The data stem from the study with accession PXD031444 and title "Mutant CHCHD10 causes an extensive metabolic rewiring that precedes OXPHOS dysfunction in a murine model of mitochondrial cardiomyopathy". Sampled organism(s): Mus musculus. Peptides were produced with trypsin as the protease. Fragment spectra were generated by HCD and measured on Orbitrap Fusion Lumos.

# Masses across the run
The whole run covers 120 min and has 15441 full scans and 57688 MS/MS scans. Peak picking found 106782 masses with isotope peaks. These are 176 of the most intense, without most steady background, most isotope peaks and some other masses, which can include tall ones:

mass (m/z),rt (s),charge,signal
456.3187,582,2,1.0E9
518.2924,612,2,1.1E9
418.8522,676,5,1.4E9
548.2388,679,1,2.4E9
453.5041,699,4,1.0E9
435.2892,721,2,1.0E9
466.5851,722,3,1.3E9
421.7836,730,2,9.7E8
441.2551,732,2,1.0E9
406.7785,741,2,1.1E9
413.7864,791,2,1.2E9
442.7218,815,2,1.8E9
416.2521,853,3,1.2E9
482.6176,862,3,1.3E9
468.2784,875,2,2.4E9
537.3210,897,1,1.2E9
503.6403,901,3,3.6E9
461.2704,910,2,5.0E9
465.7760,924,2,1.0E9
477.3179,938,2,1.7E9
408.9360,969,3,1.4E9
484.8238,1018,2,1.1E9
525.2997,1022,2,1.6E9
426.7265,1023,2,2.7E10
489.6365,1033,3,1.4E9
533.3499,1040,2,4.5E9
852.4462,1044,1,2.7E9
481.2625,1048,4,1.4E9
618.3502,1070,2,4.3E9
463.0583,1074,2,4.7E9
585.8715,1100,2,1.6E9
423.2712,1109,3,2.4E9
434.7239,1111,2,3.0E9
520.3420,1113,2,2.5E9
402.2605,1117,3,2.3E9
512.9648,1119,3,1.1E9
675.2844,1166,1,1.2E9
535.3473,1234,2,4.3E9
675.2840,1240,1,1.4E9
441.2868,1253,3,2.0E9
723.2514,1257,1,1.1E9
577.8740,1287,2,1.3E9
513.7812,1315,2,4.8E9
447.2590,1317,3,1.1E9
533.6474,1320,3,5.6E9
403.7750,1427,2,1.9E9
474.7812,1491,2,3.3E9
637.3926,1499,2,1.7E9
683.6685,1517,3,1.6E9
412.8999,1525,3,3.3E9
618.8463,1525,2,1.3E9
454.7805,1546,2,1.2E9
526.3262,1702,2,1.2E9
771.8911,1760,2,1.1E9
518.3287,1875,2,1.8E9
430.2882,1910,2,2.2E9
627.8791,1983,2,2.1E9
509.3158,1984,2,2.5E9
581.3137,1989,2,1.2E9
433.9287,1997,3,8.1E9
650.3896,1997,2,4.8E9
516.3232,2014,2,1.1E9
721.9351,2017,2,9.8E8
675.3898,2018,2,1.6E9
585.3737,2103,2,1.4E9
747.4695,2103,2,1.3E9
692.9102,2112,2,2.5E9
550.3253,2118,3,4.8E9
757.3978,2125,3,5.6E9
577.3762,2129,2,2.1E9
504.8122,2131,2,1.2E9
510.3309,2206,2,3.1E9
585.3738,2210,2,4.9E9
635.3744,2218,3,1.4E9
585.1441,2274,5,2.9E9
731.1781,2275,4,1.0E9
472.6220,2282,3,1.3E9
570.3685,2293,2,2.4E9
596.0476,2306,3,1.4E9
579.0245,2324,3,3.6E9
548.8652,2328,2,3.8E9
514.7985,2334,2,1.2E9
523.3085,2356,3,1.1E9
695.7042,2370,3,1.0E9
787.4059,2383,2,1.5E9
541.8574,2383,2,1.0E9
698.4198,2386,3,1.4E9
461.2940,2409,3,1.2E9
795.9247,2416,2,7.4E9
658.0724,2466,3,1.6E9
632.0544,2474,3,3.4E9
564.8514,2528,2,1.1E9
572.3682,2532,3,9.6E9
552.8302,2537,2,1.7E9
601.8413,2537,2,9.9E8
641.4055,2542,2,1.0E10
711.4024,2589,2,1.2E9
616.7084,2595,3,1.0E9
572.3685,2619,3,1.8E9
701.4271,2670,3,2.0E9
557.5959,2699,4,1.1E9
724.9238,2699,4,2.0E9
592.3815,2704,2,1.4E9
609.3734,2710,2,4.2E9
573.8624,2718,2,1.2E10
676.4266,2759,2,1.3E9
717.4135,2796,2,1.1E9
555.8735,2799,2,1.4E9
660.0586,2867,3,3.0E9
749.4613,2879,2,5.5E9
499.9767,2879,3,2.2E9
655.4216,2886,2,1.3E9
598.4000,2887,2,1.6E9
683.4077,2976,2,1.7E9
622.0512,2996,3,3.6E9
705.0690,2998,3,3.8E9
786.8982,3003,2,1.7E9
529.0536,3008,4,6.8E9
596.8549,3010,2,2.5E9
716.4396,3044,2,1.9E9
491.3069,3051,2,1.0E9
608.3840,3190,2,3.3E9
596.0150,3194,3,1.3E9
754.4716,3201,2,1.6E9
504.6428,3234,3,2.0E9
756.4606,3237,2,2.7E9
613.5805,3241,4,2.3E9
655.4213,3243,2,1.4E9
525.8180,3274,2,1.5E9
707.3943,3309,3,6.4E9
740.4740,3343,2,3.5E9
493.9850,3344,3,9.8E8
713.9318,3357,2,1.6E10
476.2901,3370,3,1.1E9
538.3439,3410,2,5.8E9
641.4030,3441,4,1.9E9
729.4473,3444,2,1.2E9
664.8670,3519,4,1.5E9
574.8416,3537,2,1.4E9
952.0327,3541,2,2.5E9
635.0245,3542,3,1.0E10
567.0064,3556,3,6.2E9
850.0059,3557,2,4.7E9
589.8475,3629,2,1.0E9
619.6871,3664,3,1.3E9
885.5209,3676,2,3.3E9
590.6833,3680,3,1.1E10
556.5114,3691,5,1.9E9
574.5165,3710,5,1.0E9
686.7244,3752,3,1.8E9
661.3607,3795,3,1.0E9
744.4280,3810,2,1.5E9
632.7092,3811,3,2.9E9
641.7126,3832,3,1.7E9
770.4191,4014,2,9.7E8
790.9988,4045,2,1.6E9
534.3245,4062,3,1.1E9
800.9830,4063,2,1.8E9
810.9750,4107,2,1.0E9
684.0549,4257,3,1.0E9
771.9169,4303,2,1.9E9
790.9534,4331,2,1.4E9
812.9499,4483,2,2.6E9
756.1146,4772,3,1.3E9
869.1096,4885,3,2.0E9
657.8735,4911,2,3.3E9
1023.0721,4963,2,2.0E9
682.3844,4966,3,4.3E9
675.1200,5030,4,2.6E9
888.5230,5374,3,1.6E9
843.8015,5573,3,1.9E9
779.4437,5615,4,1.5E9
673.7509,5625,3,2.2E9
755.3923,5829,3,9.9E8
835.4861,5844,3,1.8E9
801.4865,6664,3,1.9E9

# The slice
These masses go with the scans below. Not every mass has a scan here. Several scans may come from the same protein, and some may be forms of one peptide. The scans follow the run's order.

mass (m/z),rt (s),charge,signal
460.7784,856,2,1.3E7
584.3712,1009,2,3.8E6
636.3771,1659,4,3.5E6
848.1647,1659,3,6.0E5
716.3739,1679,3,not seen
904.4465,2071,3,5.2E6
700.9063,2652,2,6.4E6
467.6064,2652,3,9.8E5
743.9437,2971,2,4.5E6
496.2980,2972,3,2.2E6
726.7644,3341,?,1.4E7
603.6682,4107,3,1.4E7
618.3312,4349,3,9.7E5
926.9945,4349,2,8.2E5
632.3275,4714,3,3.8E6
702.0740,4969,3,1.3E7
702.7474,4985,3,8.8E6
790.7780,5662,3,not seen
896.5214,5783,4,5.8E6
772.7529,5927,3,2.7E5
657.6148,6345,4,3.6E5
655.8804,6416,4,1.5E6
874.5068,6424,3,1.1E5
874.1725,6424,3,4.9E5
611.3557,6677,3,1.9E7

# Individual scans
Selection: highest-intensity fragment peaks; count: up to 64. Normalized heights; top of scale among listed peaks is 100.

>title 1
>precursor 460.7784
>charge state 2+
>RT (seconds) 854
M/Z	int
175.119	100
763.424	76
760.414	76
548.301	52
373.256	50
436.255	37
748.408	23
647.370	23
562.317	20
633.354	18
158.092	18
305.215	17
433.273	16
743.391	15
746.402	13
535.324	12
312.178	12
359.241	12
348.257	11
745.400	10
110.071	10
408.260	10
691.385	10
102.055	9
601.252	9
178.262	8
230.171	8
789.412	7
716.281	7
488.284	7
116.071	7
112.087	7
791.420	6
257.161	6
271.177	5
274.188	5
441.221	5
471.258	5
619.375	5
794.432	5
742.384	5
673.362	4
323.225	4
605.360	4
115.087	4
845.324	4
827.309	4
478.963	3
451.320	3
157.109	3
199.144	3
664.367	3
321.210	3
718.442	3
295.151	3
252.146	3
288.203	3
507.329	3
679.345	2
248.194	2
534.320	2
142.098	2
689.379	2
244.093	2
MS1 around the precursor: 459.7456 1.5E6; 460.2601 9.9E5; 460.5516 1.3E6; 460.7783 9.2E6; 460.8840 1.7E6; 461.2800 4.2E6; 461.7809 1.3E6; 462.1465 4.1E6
Peptide: no reliable match
Some peaks fit a peptide that may have been co-isolated: [TMTpro]-MVEDC[Carbamidomethyl]EHR (3+, m/z 460.55): y1 175.119, y2 312.178, y3 441.221, b2 535.324, y4 601.252, b3 664.367, y5 716.281, y6 845.324

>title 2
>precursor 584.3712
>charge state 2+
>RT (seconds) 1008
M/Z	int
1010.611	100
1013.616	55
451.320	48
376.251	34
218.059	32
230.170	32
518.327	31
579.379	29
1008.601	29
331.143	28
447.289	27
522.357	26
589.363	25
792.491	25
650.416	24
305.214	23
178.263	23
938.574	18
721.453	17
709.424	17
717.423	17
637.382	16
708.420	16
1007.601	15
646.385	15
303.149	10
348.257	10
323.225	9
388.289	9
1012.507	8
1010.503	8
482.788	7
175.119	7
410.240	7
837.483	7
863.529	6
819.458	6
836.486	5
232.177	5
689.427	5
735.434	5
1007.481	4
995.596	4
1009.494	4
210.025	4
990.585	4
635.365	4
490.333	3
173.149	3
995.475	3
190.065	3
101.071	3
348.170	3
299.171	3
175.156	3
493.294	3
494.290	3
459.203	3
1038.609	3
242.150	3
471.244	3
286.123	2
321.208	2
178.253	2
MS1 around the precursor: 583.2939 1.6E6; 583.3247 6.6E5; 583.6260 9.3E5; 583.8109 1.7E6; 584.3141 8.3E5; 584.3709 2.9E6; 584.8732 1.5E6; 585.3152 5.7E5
Peptide: [TMTpro]-AAAAGAK[TMTpro] - secure
Peaks accounted for:
- 305.214: tag ion
- 348.257: a1
- 376.251: b1
- 447.289: b2
- 451.320: y1
- 490.333: a3
- 518.327: b3
- 522.357: y2
- 579.379: y3
- 589.363: b4
- 646.385: b5
- 650.416: y4
- 689.427: a6
- 717.423: b6
- 721.453: y5
- 792.491: y6

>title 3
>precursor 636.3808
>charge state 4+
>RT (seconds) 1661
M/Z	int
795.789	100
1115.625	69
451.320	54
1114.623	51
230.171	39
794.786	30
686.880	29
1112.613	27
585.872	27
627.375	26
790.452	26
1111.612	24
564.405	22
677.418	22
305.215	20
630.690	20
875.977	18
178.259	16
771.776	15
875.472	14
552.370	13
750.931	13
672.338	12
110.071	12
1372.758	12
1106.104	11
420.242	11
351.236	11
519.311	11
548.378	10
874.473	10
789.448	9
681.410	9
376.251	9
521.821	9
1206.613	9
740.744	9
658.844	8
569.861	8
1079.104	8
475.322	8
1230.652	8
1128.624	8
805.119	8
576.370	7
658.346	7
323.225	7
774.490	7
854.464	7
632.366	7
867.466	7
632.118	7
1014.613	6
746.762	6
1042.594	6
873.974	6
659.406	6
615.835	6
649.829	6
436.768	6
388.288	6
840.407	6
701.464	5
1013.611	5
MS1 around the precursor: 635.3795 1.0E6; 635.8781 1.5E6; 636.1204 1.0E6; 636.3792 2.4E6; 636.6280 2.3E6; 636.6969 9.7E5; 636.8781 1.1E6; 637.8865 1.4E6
Peptide: [TMTpro]-SRPLNAVSQDGK[TMTpro]ETK[TMTpro] - probable
Peaks accounted for:
- 305.215: tag ion
- 436.768: b5²⁺
- 451.320: y1
- 521.821: b7²⁺
- 552.370: y2
- 585.872: y5²⁺
- 632.118: precursor-NH3⁴⁺
- 632.366: precursor-NH3⁴⁺+i
- 681.410: y3
- 686.880: b10²⁺
- 750.931: y8²⁺
- 1372.758: b10

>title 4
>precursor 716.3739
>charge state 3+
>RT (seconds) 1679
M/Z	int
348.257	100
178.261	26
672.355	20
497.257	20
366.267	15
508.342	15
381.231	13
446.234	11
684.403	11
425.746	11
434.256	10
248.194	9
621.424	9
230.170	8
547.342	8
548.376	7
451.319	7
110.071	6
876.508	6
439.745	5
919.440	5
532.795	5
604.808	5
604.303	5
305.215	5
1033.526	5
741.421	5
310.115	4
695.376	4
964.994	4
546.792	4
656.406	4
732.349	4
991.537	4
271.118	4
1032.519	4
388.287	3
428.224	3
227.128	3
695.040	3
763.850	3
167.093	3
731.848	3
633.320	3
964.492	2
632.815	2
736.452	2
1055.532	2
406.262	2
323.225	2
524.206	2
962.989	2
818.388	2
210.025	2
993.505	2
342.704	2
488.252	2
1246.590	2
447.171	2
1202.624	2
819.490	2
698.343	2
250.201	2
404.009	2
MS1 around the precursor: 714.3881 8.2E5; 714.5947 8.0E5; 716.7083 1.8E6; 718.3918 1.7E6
Peptide: [TMTpro]-EIHGHDVDGM[Oxidation]DLGK[TMTpro] - secure
Peaks accounted for:
- 110.071: imm H
- 305.215: tag ion
- 310.115: internal GHD
- 342.704: b3²⁺
- 406.262: a1
- 434.256: b1
- 439.745: b5²⁺
- 447.171: internal HGHD
- 451.319: y1
- 488.252: b6-H2O²⁺
- 497.257: b6²⁺
- 508.342: y2
- 546.792: b7²⁺
- 547.342: b2
- 604.303: b8²⁺
- 604.808: b8²⁺+i
- 621.424: y3
- 632.815: b9²⁺
- 633.320: b9²⁺+i
- 656.406: a3
- 684.403: b3
- 695.040: precursor-CH4SO³⁺
- 695.376: precursor-CH4SO³⁺+i
- 736.452: y4
- 741.421: b4
- 763.850: b11²⁺
- 819.490: y5-CH4SO
- 876.508: y6-CH4SO
- 991.537: y7-CH4SO
- 993.505: b6
- 1055.532: y7

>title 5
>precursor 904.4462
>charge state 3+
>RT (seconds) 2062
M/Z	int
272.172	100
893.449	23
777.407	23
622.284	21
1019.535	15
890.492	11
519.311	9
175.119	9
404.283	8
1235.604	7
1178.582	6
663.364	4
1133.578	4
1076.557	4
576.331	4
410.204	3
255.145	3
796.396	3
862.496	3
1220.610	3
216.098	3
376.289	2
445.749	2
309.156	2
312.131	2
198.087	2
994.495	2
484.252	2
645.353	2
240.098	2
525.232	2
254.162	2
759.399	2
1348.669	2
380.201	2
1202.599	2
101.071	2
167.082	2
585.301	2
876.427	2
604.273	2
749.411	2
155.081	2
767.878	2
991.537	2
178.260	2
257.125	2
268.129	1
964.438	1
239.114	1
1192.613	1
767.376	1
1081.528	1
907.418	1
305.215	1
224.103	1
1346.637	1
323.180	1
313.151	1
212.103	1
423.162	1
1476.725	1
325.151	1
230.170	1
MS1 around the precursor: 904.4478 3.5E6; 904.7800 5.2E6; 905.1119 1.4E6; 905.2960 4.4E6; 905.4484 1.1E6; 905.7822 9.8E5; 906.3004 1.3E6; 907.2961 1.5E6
Peptide: [TMTpro]-VDGSNLEGGSQQGPSTPPNTPDPR - secure
Peaks accounted for:
- 101.071: imm Q
- 155.081: internal GP
- 175.119: y1
- 198.087: internal SQ-H2O
- 212.103: internal PN
- 216.098: internal SQ
- 254.162: y2-H2O
- 255.145: y2-NH3
- 257.125: internal QQ
- 272.172: y2
- 305.215: tag ion
- 309.156: internal PPN
- 313.151: internal PNT
- 376.289: a1
- 404.283: b1
- 410.204: internal TPPN
- 484.252: y4
- 519.311: b2
- 525.232: internal PNTPD
- 576.331: b3
- 585.301: y5
- 622.284: internal PPNTPD
- 645.353: b4-H2O
- 663.364: b4
- 749.411: a5
- 759.399: b5-H2O
- 777.407: b5
- 796.396: y7
- 862.496: a6
- 876.427: y8-NH3
- 890.492: b6
- 893.449: y8
- 991.537: a7
- 994.495: y9
- 1019.535: b7
- 1076.557: b8
- 1081.528: y10
- 1133.578: b9
- 1178.582: y11
- 1192.613: a10
- 1202.599: b10-H2O
- 1220.610: b10
- 1235.604: y12
- 1346.637: y13-NH3
- 1348.669: b11
- 1476.725: b12

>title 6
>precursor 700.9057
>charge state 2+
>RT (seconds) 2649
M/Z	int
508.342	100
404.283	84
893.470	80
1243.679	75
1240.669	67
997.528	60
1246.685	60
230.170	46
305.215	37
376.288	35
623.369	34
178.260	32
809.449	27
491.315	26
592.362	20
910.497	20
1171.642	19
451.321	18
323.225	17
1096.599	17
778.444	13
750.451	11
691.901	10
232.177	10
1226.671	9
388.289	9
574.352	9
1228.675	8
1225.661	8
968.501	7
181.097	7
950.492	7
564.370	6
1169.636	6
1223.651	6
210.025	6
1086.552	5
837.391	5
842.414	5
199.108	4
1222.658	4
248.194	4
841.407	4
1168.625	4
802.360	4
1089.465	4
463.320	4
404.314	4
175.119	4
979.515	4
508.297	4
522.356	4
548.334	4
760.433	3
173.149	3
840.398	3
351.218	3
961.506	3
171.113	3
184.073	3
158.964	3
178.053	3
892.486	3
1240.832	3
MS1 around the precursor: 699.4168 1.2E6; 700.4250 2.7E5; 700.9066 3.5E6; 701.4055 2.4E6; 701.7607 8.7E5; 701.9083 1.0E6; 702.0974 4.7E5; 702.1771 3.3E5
Peptide: [TMTpro]-VSTWDGK[TMTpro] - secure
Peaks accounted for:
- 305.215: tag ion
- 376.288: a1
- 404.283: b1
- 451.321: y1
- 463.320: a2
- 491.315: b2
- 508.342: y2
- 564.370: a3
- 574.352: b3-H2O
- 592.362: b3
- 623.369: y3
- 691.901: precursor-H2O²⁺
- 750.451: a4
- 760.433: b4-H2O
- 778.444: b4
- 809.449: y4
- 892.486: y5-H2O
- 893.470: b5
- 910.497: y5
- 950.492: b6
- 979.515: y6-H2O
- 997.528: y6

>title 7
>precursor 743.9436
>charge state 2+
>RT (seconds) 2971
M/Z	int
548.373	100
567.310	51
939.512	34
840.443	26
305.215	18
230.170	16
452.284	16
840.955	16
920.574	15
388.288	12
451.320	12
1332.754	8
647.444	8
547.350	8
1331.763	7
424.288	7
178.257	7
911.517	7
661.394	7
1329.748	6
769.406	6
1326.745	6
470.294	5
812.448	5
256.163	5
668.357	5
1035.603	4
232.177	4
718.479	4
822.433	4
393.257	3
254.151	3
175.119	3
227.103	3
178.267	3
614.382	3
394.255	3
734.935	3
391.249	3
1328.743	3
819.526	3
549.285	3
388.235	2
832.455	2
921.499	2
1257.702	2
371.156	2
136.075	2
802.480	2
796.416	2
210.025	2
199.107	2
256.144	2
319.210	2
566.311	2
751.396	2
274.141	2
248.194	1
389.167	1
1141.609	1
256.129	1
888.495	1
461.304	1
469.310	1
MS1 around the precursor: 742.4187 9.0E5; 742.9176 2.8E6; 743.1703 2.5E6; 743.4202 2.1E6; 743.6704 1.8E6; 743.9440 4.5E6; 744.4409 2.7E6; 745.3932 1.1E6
Peptide: [TMTpro]-FN[Deamidated]TTAVPK[TMTpro] - secure
Peaks accounted for:
- 256.129: internal TTA-H2O
- 274.141: internal TTA
- 305.215: tag ion
- 389.167: internal N[Deamidated]TTA
- 424.288: a1
- 451.320: y1
- 452.284: b1
- 548.373: y2
- 567.310: b2
- 647.444: y3
- 668.357: b3
- 718.479: y4
- 734.935: precursor-H2O²⁺
- 751.396: b4-H2O
- 769.406: b4
- 812.448: a5
- 819.526: y5
- 822.433: b5-H2O
- 840.443: b5
- 911.517: a6
- 920.574: y6
- 921.499: b6-H2O
- 939.512: b6
- 1035.603: y7

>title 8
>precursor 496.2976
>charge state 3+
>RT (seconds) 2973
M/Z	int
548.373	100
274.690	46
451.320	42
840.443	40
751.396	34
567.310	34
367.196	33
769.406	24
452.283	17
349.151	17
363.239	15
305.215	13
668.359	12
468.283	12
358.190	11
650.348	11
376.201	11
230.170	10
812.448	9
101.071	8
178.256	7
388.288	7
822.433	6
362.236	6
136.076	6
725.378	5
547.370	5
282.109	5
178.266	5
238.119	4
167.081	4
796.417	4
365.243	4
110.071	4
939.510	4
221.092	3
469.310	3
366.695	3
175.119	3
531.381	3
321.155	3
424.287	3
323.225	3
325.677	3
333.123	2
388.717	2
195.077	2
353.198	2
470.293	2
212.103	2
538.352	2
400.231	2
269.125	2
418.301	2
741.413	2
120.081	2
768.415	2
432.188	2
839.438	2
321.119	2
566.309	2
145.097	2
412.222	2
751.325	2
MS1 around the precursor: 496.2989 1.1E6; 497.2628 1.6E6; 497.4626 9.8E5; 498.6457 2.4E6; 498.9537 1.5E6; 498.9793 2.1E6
The same neutral mass as scan 7, at another charge and at about the same time. Shared peaks include scan 7's b1, b2, b3, b4, b5, b6, y1 and y2.
Peptide: [TMTpro]-FN[Deamidated]TTAVPK[TMTpro] - secure
Peaks accounted for:
- 120.081: imm F
- 274.690: y2²⁺
- 305.215: tag ion
- 424.287: a1
- 451.320: y1
- 452.283: b1
- 548.373: y2
- 567.310: b2
- 650.348: b3-H2O
- 668.359: b3
- 741.413: a4
- 751.396: b4-H2O
- 769.406: b4
- 812.448: a5
- 822.433: b5-H2O
- 840.443: b5
- 939.510: b6

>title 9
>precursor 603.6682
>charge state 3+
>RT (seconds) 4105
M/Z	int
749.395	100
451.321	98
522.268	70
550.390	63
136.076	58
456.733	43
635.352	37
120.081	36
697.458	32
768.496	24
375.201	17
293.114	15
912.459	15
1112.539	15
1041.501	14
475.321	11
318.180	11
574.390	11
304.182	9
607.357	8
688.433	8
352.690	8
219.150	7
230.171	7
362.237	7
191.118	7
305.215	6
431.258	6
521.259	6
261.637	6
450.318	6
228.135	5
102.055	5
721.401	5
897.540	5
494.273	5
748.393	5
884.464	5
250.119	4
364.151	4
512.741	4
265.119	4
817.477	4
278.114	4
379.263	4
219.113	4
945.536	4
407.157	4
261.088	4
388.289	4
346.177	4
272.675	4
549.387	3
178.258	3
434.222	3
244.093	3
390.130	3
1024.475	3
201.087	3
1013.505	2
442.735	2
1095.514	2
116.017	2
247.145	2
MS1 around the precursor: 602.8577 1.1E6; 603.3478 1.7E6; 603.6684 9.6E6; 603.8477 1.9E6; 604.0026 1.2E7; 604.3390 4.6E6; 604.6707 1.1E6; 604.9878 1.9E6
Peptide: no reliable match

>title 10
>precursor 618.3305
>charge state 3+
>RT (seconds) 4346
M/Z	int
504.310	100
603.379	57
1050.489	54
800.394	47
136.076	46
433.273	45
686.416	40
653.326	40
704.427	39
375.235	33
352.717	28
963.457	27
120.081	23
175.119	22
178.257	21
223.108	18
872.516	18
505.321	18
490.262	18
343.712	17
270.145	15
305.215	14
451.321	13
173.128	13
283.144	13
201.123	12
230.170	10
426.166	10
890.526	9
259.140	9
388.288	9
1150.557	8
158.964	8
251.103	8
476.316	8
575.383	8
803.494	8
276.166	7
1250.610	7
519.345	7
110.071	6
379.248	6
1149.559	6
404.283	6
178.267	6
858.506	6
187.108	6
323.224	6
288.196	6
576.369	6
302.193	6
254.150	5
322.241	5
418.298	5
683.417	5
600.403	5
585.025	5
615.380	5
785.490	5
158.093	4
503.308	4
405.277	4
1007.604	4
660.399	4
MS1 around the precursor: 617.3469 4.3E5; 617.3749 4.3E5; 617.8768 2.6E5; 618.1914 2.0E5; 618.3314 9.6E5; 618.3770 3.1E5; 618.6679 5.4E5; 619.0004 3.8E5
Peptide: [TMTpro]-QAVTVSYFYDVTR - secure
Peaks accounted for:
- 120.081: imm F
- 136.076: imm Y
- 158.093: y1-NH3
- 173.128: internal VT-CO
- 175.119: y1
- 187.108: internal VS
- 201.123: internal VT
- 223.108: internal SY-CO
- 251.103: internal SY
- 259.140: y2-NH3
- 276.166: y2
- 305.215: tag ion
- 375.235: y3
- 405.277: a1
- 426.166: internal FYD
- 433.273: b1
- 476.316: a2
- 490.262: y4
- 504.310: b2
- 575.383: a3
- 603.379: b3
- 653.326: y5
- 686.416: b4-H2O
- 704.427: b4
- 785.490: b5-H2O
- 800.394: y6
- 803.494: b5
- 872.516: b6-H2O
- 890.526: b6
- 963.457: y7
- 1050.489: y8
- 1149.559: y9
- 1150.557: y9+i
- 1250.610: y10

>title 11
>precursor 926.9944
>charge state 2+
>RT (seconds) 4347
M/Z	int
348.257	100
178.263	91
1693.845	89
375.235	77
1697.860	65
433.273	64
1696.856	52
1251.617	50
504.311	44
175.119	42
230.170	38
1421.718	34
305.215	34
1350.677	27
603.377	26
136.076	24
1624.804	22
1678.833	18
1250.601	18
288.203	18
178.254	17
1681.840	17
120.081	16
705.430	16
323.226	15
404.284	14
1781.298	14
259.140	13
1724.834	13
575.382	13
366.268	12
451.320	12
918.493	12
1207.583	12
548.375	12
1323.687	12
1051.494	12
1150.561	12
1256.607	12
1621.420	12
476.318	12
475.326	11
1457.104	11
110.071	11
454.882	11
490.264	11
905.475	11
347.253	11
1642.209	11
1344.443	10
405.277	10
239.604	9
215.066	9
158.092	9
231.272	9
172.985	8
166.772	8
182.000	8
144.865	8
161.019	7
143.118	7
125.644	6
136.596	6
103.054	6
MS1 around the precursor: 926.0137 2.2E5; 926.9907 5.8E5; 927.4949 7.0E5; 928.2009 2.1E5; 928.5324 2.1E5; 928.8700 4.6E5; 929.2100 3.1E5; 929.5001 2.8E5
Same neutral mass as scan 10, in a different charge state and at about the same time. Shared peaks include scan 10's b1, b2, b3, y1, y3, y4 and y10.
Peptide: [TMTpro]-QAVTVSYFYDVTR - secure
Peaks accounted for:
- 120.081: imm F
- 136.076: imm Y
- 158.092: y1-NH3
- 175.119: y1
- 259.140: y2-NH3
- 305.215: tag ion
- 375.235: y3
- 405.277: a1
- 433.273: b1
- 476.318: a2
- 490.264: y4
- 504.311: b2
- 575.382: a3
- 603.377: b3
- 1250.601: y10

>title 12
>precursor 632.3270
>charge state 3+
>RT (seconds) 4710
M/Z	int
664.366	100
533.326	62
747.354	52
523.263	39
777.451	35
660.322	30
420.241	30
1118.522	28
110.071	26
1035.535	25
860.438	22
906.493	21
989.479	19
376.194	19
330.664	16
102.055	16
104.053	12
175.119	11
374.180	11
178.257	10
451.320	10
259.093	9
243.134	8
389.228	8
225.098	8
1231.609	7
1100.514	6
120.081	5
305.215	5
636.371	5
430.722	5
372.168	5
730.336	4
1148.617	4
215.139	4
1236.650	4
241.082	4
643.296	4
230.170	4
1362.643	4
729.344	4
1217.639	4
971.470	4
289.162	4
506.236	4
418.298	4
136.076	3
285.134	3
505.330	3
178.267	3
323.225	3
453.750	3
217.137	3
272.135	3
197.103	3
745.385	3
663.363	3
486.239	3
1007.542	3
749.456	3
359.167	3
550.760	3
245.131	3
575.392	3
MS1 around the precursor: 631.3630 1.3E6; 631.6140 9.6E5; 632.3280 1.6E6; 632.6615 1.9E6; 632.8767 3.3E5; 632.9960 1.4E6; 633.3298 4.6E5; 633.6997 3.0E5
Peptide: [TMTpro]-DIMIEELSHFSNR - secure
Peaks accounted for:
- 102.055: imm E
- 104.053: imm M
- 110.071: imm H
- 120.081: imm F
- 175.119: y1
- 197.103: internal SH-CO
- 215.139: internal IE-CO
- 217.137: internal IM-CO
- 225.098: internal SH
- 241.082: internal EE-H2O
- 243.134: internal IE
- 245.131: internal IM
- 259.093: internal EE
- 272.135: y2-NH3
- 285.134: internal HF
- 289.162: y2
- 305.215: tag ion
- 330.664: y5²⁺
- 359.167: y3-NH3
- 372.168: internal SHF
- 374.180: y6²⁺
- 376.194: y3
- 420.241: b1
- 430.722: y7²⁺
- 486.239: y8-H2O²⁺
- 505.330: a2
- 506.236: y4-NH3
- 523.263: y4
- 533.326: b2
- 550.760: y9-H2O²⁺
- 636.371: a3
- 643.296: y5-NH3
- 660.322: y5
- 664.366: b3
- 729.344: y6-H2O
- 747.354: y6
- 749.456: a4
- 777.451: b4
- 860.438: y7
- 906.493: b5
- 971.470: y8-H2O
- 989.479: y8
- 1007.542: a6
- 1035.535: b6
- 1100.514: y9-H2O
- 1118.522: y9
- 1148.617: b7
- 1217.639: b8-H2O
- 1231.609: y10
- 1362.643: y11

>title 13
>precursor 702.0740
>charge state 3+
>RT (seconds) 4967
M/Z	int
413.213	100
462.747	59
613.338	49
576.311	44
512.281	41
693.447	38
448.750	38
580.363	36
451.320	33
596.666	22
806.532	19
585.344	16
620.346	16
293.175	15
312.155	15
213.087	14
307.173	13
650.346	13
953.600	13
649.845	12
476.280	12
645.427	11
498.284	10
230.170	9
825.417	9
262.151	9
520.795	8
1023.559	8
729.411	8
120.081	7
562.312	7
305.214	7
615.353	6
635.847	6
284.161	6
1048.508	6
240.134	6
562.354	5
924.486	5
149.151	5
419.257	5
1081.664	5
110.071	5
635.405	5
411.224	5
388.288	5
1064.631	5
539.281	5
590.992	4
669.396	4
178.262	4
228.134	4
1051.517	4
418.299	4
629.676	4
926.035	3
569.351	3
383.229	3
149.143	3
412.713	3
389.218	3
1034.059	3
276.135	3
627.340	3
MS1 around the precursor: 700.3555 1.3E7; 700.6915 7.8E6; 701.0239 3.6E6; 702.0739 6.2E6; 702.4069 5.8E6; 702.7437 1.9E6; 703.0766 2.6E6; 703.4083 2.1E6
Peptide: [TMTpro]-NGHPDVVQFLLEK[TMTpro] - secure
Peaks accounted for:
- 110.071: imm H
- 120.081: imm F
- 213.087: internal PD
- 228.134: internal VQ
- 276.135: internal QF
- 305.214: tag ion
- 307.173: b3²⁺
- 312.155: internal PDV
- 389.218: internal QFL
- 411.224: internal PDVV
- 413.213: b5²⁺
- 419.257: b1
- 451.320: y1
- 462.747: b6²⁺
- 476.280: b2
- 512.281: b7²⁺
- 539.281: internal PDVVQ
- 562.354: y2-H2O
- 576.311: b8²⁺
- 580.363: y2
- 585.344: a3
- 613.338: b3
- 649.845: b9²⁺
- 650.346: b9²⁺+i
- 693.447: y3
- 806.532: y4
- 825.417: b5
- 924.486: b6
- 953.600: y5
- 1023.559: b7
- 1064.631: y6-NH3
- 1081.664: y6

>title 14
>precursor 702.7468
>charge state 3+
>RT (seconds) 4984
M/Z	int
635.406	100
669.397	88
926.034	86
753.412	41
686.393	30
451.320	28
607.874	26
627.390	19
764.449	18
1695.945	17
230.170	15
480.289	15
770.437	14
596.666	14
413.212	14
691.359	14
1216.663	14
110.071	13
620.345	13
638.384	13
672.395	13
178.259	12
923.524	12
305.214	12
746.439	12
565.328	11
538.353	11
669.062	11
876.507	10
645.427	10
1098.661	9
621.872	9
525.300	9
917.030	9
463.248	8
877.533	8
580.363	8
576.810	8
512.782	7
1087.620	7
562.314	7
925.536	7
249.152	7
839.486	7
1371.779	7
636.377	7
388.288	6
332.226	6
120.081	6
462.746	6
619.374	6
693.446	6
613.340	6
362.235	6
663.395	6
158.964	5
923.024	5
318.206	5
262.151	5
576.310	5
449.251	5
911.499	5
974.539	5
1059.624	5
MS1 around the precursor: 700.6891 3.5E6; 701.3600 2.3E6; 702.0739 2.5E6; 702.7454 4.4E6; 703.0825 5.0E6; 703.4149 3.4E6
Peptide: [TMTpro]-NGHPDVVQFLLEK[TMTpro] isolated at M+2 - favoured
Peaks accounted for:
- 110.071: imm H
- 120.081: imm F
- 305.214: tag ion
- 413.212: b5²⁺
- 451.320: y1
- 462.746: b6²⁺
- 463.248: b6²⁺+i
- 576.310: b8²⁺
- 576.810: b8²⁺+i
- 580.363: y2
- 613.340: b3
- 693.446: y3
- 746.439: y10²⁺

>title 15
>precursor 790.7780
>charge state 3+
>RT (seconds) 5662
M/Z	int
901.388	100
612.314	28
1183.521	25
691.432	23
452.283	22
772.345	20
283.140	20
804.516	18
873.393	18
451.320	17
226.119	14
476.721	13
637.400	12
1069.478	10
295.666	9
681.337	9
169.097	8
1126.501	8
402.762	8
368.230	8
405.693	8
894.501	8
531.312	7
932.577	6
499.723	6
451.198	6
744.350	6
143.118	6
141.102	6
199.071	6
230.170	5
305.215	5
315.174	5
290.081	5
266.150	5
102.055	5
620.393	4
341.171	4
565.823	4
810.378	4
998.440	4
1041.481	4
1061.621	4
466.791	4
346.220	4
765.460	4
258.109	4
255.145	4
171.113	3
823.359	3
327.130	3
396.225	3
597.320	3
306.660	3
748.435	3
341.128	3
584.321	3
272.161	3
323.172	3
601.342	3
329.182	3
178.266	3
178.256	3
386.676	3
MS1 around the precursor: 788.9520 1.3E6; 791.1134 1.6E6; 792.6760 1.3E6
Peptide: [TMTpro]-LTTALQESAASVEQWK[TMTpro] - secure
Peaks accounted for:
- 102.055: imm E
- 305.215: tag ion
- 451.320: y1
- 620.393: b3
- 637.400: y2
- 691.432: b4
- 748.435: y3-NH3
- 765.460: y3
- 804.516: b5
- 894.501: y4
- 932.577: b6
- 1061.621: b7

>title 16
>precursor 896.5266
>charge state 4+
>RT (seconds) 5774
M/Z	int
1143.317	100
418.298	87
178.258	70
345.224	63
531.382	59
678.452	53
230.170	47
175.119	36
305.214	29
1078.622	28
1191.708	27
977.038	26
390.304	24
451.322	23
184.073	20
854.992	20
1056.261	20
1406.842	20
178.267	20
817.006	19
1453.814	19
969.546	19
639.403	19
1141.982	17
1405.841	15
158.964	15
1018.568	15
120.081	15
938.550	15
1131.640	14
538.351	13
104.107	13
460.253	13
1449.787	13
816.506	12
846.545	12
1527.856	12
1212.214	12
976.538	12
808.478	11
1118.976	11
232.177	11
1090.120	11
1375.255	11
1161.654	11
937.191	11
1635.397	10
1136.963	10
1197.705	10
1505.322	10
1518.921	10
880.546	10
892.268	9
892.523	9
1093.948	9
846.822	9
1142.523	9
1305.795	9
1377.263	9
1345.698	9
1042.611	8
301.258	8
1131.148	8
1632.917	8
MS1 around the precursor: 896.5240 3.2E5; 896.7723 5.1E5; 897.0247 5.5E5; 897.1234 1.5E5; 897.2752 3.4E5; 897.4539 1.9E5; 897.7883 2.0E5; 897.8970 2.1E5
Peptide: [TMTpro]-IIFPAAEDK[TMTpro]DQDLITIIGK[TMTpro]EDAVR - probable
Peaks accounted for:
- 120.081: imm F
- 175.119: y1
- 305.214: tag ion
- 345.224: y3
- 390.304: a1
- 418.298: b1
- 460.253: y4
- 531.382: b2
- 678.452: b3
- 816.506: y12²⁺
- 817.006: y12²⁺+i
- 846.545: b5
- 854.992: b10²⁺
- 892.268: precursor-NH3⁴⁺
- 892.523: precursor-NH3⁴⁺+i
- 976.538: b12²⁺
- 977.038: b12²⁺+i
- 1078.622: y7
- 1131.148: b15-H2O²⁺
- 1131.640: b15-NH3²⁺
- 1161.654: b8
- 1191.708: y8
- 1405.841: y10
- 1406.842: y10+i
- 1518.921: y11

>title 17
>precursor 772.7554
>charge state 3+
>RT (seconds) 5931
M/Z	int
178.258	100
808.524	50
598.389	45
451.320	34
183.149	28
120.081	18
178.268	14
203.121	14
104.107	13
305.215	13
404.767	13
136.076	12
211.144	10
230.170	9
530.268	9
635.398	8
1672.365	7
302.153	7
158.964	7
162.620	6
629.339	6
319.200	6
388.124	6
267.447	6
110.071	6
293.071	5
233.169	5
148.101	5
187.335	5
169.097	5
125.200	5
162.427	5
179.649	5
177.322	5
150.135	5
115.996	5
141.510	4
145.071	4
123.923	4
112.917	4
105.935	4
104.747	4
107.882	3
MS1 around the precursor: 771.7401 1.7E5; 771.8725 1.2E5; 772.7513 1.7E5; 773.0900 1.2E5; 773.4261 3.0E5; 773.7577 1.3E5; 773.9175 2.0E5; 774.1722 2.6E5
Peptide: MVADLVENSYSISVPIFK[TMTpro] - probable
Peaks accounted for:
- 120.081: imm F
- 136.076: imm Y
- 203.121: a2
- 302.153: b3
- 305.215: tag ion
- 404.767: y4²⁺
- 451.320: y1
- 530.268: b5
- 598.389: y2
- 629.339: b6
- 808.524: y4

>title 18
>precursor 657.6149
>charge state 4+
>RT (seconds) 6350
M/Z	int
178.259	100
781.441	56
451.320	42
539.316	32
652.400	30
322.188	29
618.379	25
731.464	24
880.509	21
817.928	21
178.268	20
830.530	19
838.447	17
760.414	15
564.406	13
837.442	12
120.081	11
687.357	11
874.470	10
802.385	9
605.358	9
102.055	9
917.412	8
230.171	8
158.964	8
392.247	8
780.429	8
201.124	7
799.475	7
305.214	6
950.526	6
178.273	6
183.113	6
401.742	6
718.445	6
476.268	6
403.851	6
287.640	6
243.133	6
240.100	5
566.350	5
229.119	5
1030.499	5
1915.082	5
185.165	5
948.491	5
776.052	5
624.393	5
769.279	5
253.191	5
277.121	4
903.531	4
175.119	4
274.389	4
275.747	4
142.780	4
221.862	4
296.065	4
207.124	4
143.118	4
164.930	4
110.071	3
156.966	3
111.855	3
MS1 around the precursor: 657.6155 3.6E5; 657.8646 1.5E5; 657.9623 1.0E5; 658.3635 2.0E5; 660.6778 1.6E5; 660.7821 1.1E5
Peptide: [TMTpro]-SFLEVLDGK[TMTpro]IDDLHDFR - secure
Peaks accounted for:
- 102.055: imm E
- 110.071: imm H
- 120.081: imm F
- 175.119: y1
- 287.640: y4²⁺
- 305.214: tag ion
- 322.188: y2
- 392.247: b1
- 539.316: b2
- 605.358: internal DGK[TMTpro]
- 652.400: b3
- 687.357: y5
- 718.445: internal LDGK[TMTpro]
- 760.414: y10²⁺
- 781.441: b4
- 799.475: b9²⁺
- 802.385: y6
- 817.928: y11²⁺
- 874.470: y12²⁺
- 880.509: b5
- 917.412: y7
- 1030.499: y8

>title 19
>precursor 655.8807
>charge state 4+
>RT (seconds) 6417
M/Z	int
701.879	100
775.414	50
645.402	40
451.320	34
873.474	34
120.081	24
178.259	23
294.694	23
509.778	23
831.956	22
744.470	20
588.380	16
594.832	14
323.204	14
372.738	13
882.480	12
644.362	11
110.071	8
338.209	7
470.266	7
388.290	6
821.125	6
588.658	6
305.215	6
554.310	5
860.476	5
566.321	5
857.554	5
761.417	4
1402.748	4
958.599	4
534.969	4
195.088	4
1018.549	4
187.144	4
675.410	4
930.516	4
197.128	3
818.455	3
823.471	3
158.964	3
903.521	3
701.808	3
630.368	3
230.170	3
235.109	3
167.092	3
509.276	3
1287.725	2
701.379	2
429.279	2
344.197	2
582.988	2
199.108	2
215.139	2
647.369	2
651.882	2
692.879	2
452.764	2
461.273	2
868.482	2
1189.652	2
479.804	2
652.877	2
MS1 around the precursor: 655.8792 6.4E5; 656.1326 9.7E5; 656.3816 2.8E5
Peptide: [TMTpro]-RVDVEDLGVDFLTIVGHK[TMTpro] - secure
Peaks accounted for:
- 110.071: imm H
- 120.081: imm F
- 167.092: internal GH-CO
- 187.144: internal LT-CO
- 195.088: internal GH
- 197.128: internal LT-H2O
- 215.139: internal LT
- 294.694: y2²⁺
- 305.215: tag ion
- 323.204: y3²⁺
- 338.209: b3²⁺
- 372.738: y4²⁺
- 429.279: y5²⁺
- 451.320: y1
- 479.804: y6²⁺
- 509.778: b6²⁺
- 566.321: b7²⁺
- 588.380: y2
- 594.832: b8²⁺
- 644.362: b9²⁺
- 645.402: y3
- 675.410: b3
- 692.879: b10-H2O²⁺
- 701.879: b10²⁺
- 744.470: y4
- 775.414: b11²⁺
- 831.956: b12²⁺
- 857.554: y5
- 873.474: b13-H2O²⁺
- 882.480: b13²⁺
- 903.521: b5
- 930.516: b14-NH3²⁺
- 958.599: y6
- 1018.549: b6
- 1287.725: b9
- 1402.748: b10

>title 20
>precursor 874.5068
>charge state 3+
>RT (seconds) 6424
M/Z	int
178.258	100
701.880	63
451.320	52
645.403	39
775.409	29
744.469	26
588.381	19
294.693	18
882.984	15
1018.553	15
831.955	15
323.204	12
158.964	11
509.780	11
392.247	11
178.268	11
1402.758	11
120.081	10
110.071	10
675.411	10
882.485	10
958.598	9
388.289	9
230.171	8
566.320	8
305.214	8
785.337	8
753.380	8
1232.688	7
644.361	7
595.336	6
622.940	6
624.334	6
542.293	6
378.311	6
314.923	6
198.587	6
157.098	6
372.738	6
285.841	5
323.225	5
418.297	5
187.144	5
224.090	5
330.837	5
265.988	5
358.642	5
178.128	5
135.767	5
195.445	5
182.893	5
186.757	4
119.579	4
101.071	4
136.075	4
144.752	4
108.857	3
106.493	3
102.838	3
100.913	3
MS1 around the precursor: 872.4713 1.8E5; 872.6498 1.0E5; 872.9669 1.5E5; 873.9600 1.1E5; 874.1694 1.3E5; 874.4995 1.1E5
Peptide: [TMTpro]-RVDVEDLGVDFLTIVGHK[TMTpro] isolated at M+1 - secure
Peaks accounted for:
- 110.071: imm H
- 120.081: imm F
- 157.098: internal GV
- 294.693: y2²⁺
- 305.214: tag ion
- 323.204: y3²⁺
- 372.738: y4²⁺
- 451.320: y1
- 509.780: b6²⁺
- 566.320: b7²⁺
- 588.381: y2
- 644.361: b9²⁺
- 645.403: y3
- 675.411: b3
- 701.880: b10²⁺
- 744.469: y4
- 775.409: b11²⁺
- 831.955: b12²⁺
- 882.485: b13²⁺
- 882.984: b13²⁺+i
- 958.598: y6
- 1018.553: b6
- 1402.758: b10

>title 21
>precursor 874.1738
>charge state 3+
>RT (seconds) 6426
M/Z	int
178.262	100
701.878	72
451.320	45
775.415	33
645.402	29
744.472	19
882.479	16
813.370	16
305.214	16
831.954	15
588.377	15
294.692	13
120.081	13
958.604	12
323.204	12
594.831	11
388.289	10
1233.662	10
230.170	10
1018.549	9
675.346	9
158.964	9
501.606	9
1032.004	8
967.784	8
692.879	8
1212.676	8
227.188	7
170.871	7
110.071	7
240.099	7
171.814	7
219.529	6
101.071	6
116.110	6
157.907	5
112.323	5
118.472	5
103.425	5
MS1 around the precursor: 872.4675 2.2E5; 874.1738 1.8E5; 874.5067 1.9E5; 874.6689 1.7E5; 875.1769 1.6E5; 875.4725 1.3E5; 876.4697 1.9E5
Same neutral mass as scan 19, at another charge and at about the same time. Shared peaks include scan 19's b13²⁺, y1, y2, y2²⁺, y3, y3²⁺, y4 and y6.
Peptide: [TMTpro]-RVDVEDLGVDFLTIVGHK[TMTpro] - secure
Peaks accounted for:
- 110.071: imm H
- 120.081: imm F
- 294.692: y2²⁺
- 305.214: tag ion
- 323.204: y3²⁺
- 451.320: y1
- 588.377: y2
- 594.831: b8²⁺
- 645.402: y3
- 692.879: b10-H2O²⁺
- 701.878: b10²⁺
- 744.472: y4
- 775.415: b11²⁺
- 831.954: b12²⁺
- 882.479: b13²⁺
- 958.604: y6
- 1018.549: b6

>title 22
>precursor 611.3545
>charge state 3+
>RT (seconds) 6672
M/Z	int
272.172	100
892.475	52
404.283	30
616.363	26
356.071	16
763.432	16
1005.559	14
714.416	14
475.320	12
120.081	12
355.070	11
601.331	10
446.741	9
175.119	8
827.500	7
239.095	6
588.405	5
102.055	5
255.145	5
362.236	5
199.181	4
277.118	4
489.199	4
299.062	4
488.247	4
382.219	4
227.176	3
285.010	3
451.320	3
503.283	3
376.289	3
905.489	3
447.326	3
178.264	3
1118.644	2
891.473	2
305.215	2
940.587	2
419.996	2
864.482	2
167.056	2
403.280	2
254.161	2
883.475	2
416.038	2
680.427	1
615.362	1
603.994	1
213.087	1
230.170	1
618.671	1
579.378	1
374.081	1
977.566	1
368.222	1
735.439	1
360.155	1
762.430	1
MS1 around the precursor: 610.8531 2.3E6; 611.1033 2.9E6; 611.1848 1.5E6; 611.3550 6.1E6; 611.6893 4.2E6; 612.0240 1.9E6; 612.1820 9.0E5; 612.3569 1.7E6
Peptide: [TMTpro]-VPDFELLLLTDPR - secure
Peaks accounted for:
- 102.055: imm E
- 120.081: imm F
- 175.119: y1
- 199.181: internal LL-CO
- 213.087: internal PD
- 227.176: internal LL
- 254.161: y2-H2O
- 255.145: y2-NH3
- 272.172: y2
- 277.118: internal FE
- 305.215: tag ion
- 360.155: internal PDF
- 376.289: a1
- 404.283: b1
- 488.247: y4
- 489.199: internal PDFE
- 503.283: internal FELL
- 601.331: y5
- 616.363: b3
- 714.416: y6
- 735.439: a4
- 763.432: b4
- 827.500: y7
- 864.482: a5
- 892.475: b5
- 940.587: y8
- 977.566: a6
- 1005.559: b6
- 1118.644: b7

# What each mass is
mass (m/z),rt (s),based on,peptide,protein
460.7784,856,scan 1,unlabelled,-
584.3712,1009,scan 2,[TMTpro]-AAAAGAK[TMTpro],H1-3 (or a close relative)
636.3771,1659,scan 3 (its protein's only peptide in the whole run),[TMTpro]-SRPLNAVSQDGK[TMTpro]ETK[TMTpro],Ybx3 (rests on one peptide)
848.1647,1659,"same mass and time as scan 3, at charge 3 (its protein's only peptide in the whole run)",[TMTpro]-SRPLNAVSQDGK[TMTpro]ETK[TMTpro],Ybx3 (rests on one peptide)
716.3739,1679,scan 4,[TMTpro]-EIHGHDVDGM[Oxidation]DLGK[TMTpro],Myoz2
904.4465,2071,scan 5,[TMTpro]-VDGSNLEGGSQQGPSTPPNTPDPR,Myoz2
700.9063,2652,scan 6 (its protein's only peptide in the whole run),[TMTpro]-VSTWDGK[TMTpro],Gimap4 (rests on one peptide)
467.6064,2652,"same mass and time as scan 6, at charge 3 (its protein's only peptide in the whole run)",[TMTpro]-VSTWDGK[TMTpro],Gimap4 (rests on one peptide)
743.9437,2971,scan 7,[TMTpro]-FN[Deamidated]TTAVPK[TMTpro],Myoz2
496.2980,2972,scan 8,[TMTpro]-FN[Deamidated]TTAVPK[TMTpro],Myoz2
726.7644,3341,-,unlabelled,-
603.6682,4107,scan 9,unlabelled,-
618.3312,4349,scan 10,[TMTpro]-QAVTVSYFYDVTR,Homer2
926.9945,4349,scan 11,[TMTpro]-QAVTVSYFYDVTR,Homer2
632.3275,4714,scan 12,[TMTpro]-DIMIEELSHFSNR,Myoz2
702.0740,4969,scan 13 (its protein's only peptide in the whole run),[TMTpro]-NGHPDVVQFLLEK[TMTpro],Nudt12 (rests on one peptide)
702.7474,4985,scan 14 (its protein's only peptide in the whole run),[TMTpro]-NGHPDVVQFLLEK[TMTpro] isolated at M+2 (uncertain),"Nudt12, if the peptide is right (rests on one peptide)"
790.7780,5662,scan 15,[TMTpro]-LTTALQESAASVEQWK[TMTpro],Homer2
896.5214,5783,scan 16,[TMTpro]-IIFPAAEDK[TMTpro]DQDLITIIGK[TMTpro]EDAVR,Hdlbp
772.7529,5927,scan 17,MVADLVENSYSISVPIFK[TMTpro],Hdlbp
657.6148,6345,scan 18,[TMTpro]-SFLEVLDGK[TMTpro]IDDLHDFR,Homer2
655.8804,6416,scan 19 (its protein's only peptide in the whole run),[TMTpro]-RVDVEDLGVDFLTIVGHK[TMTpro],Scly (rests on one peptide)
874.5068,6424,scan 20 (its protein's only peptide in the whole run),[TMTpro]-RVDVEDLGVDFLTIVGHK[TMTpro] isolated at M+1,Scly (rests on one peptide)
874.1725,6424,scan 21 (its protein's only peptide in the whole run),[TMTpro]-RVDVEDLGVDFLTIVGHK[TMTpro],Scly (rests on one peptide)
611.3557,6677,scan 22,[TMTpro]-VPDFELLLLTDPR,Myoz2

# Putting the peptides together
- Scans 4, 5, 7, 8, 12 and 22: 5 peptides of Myozenin-2 (Myoz2, Q9JJW5). These scans cover residues 21-34, 41-53, 92-115, 139-146 and 206-218 of its 264 residues.
- Scans 10, 11, 15 and 18: 3 peptides of Homer protein homolog 2 (Homer2, Q9QWW1). These scans cover residues 30-42, 197-212 and 328-344 of its 354 residues.
- Scans 16 and 17: 2 peptides of Vigilin (Hdlbp, Q8VDJ3). These scans cover residues 573-590 and 761-784 of its 1268 residues.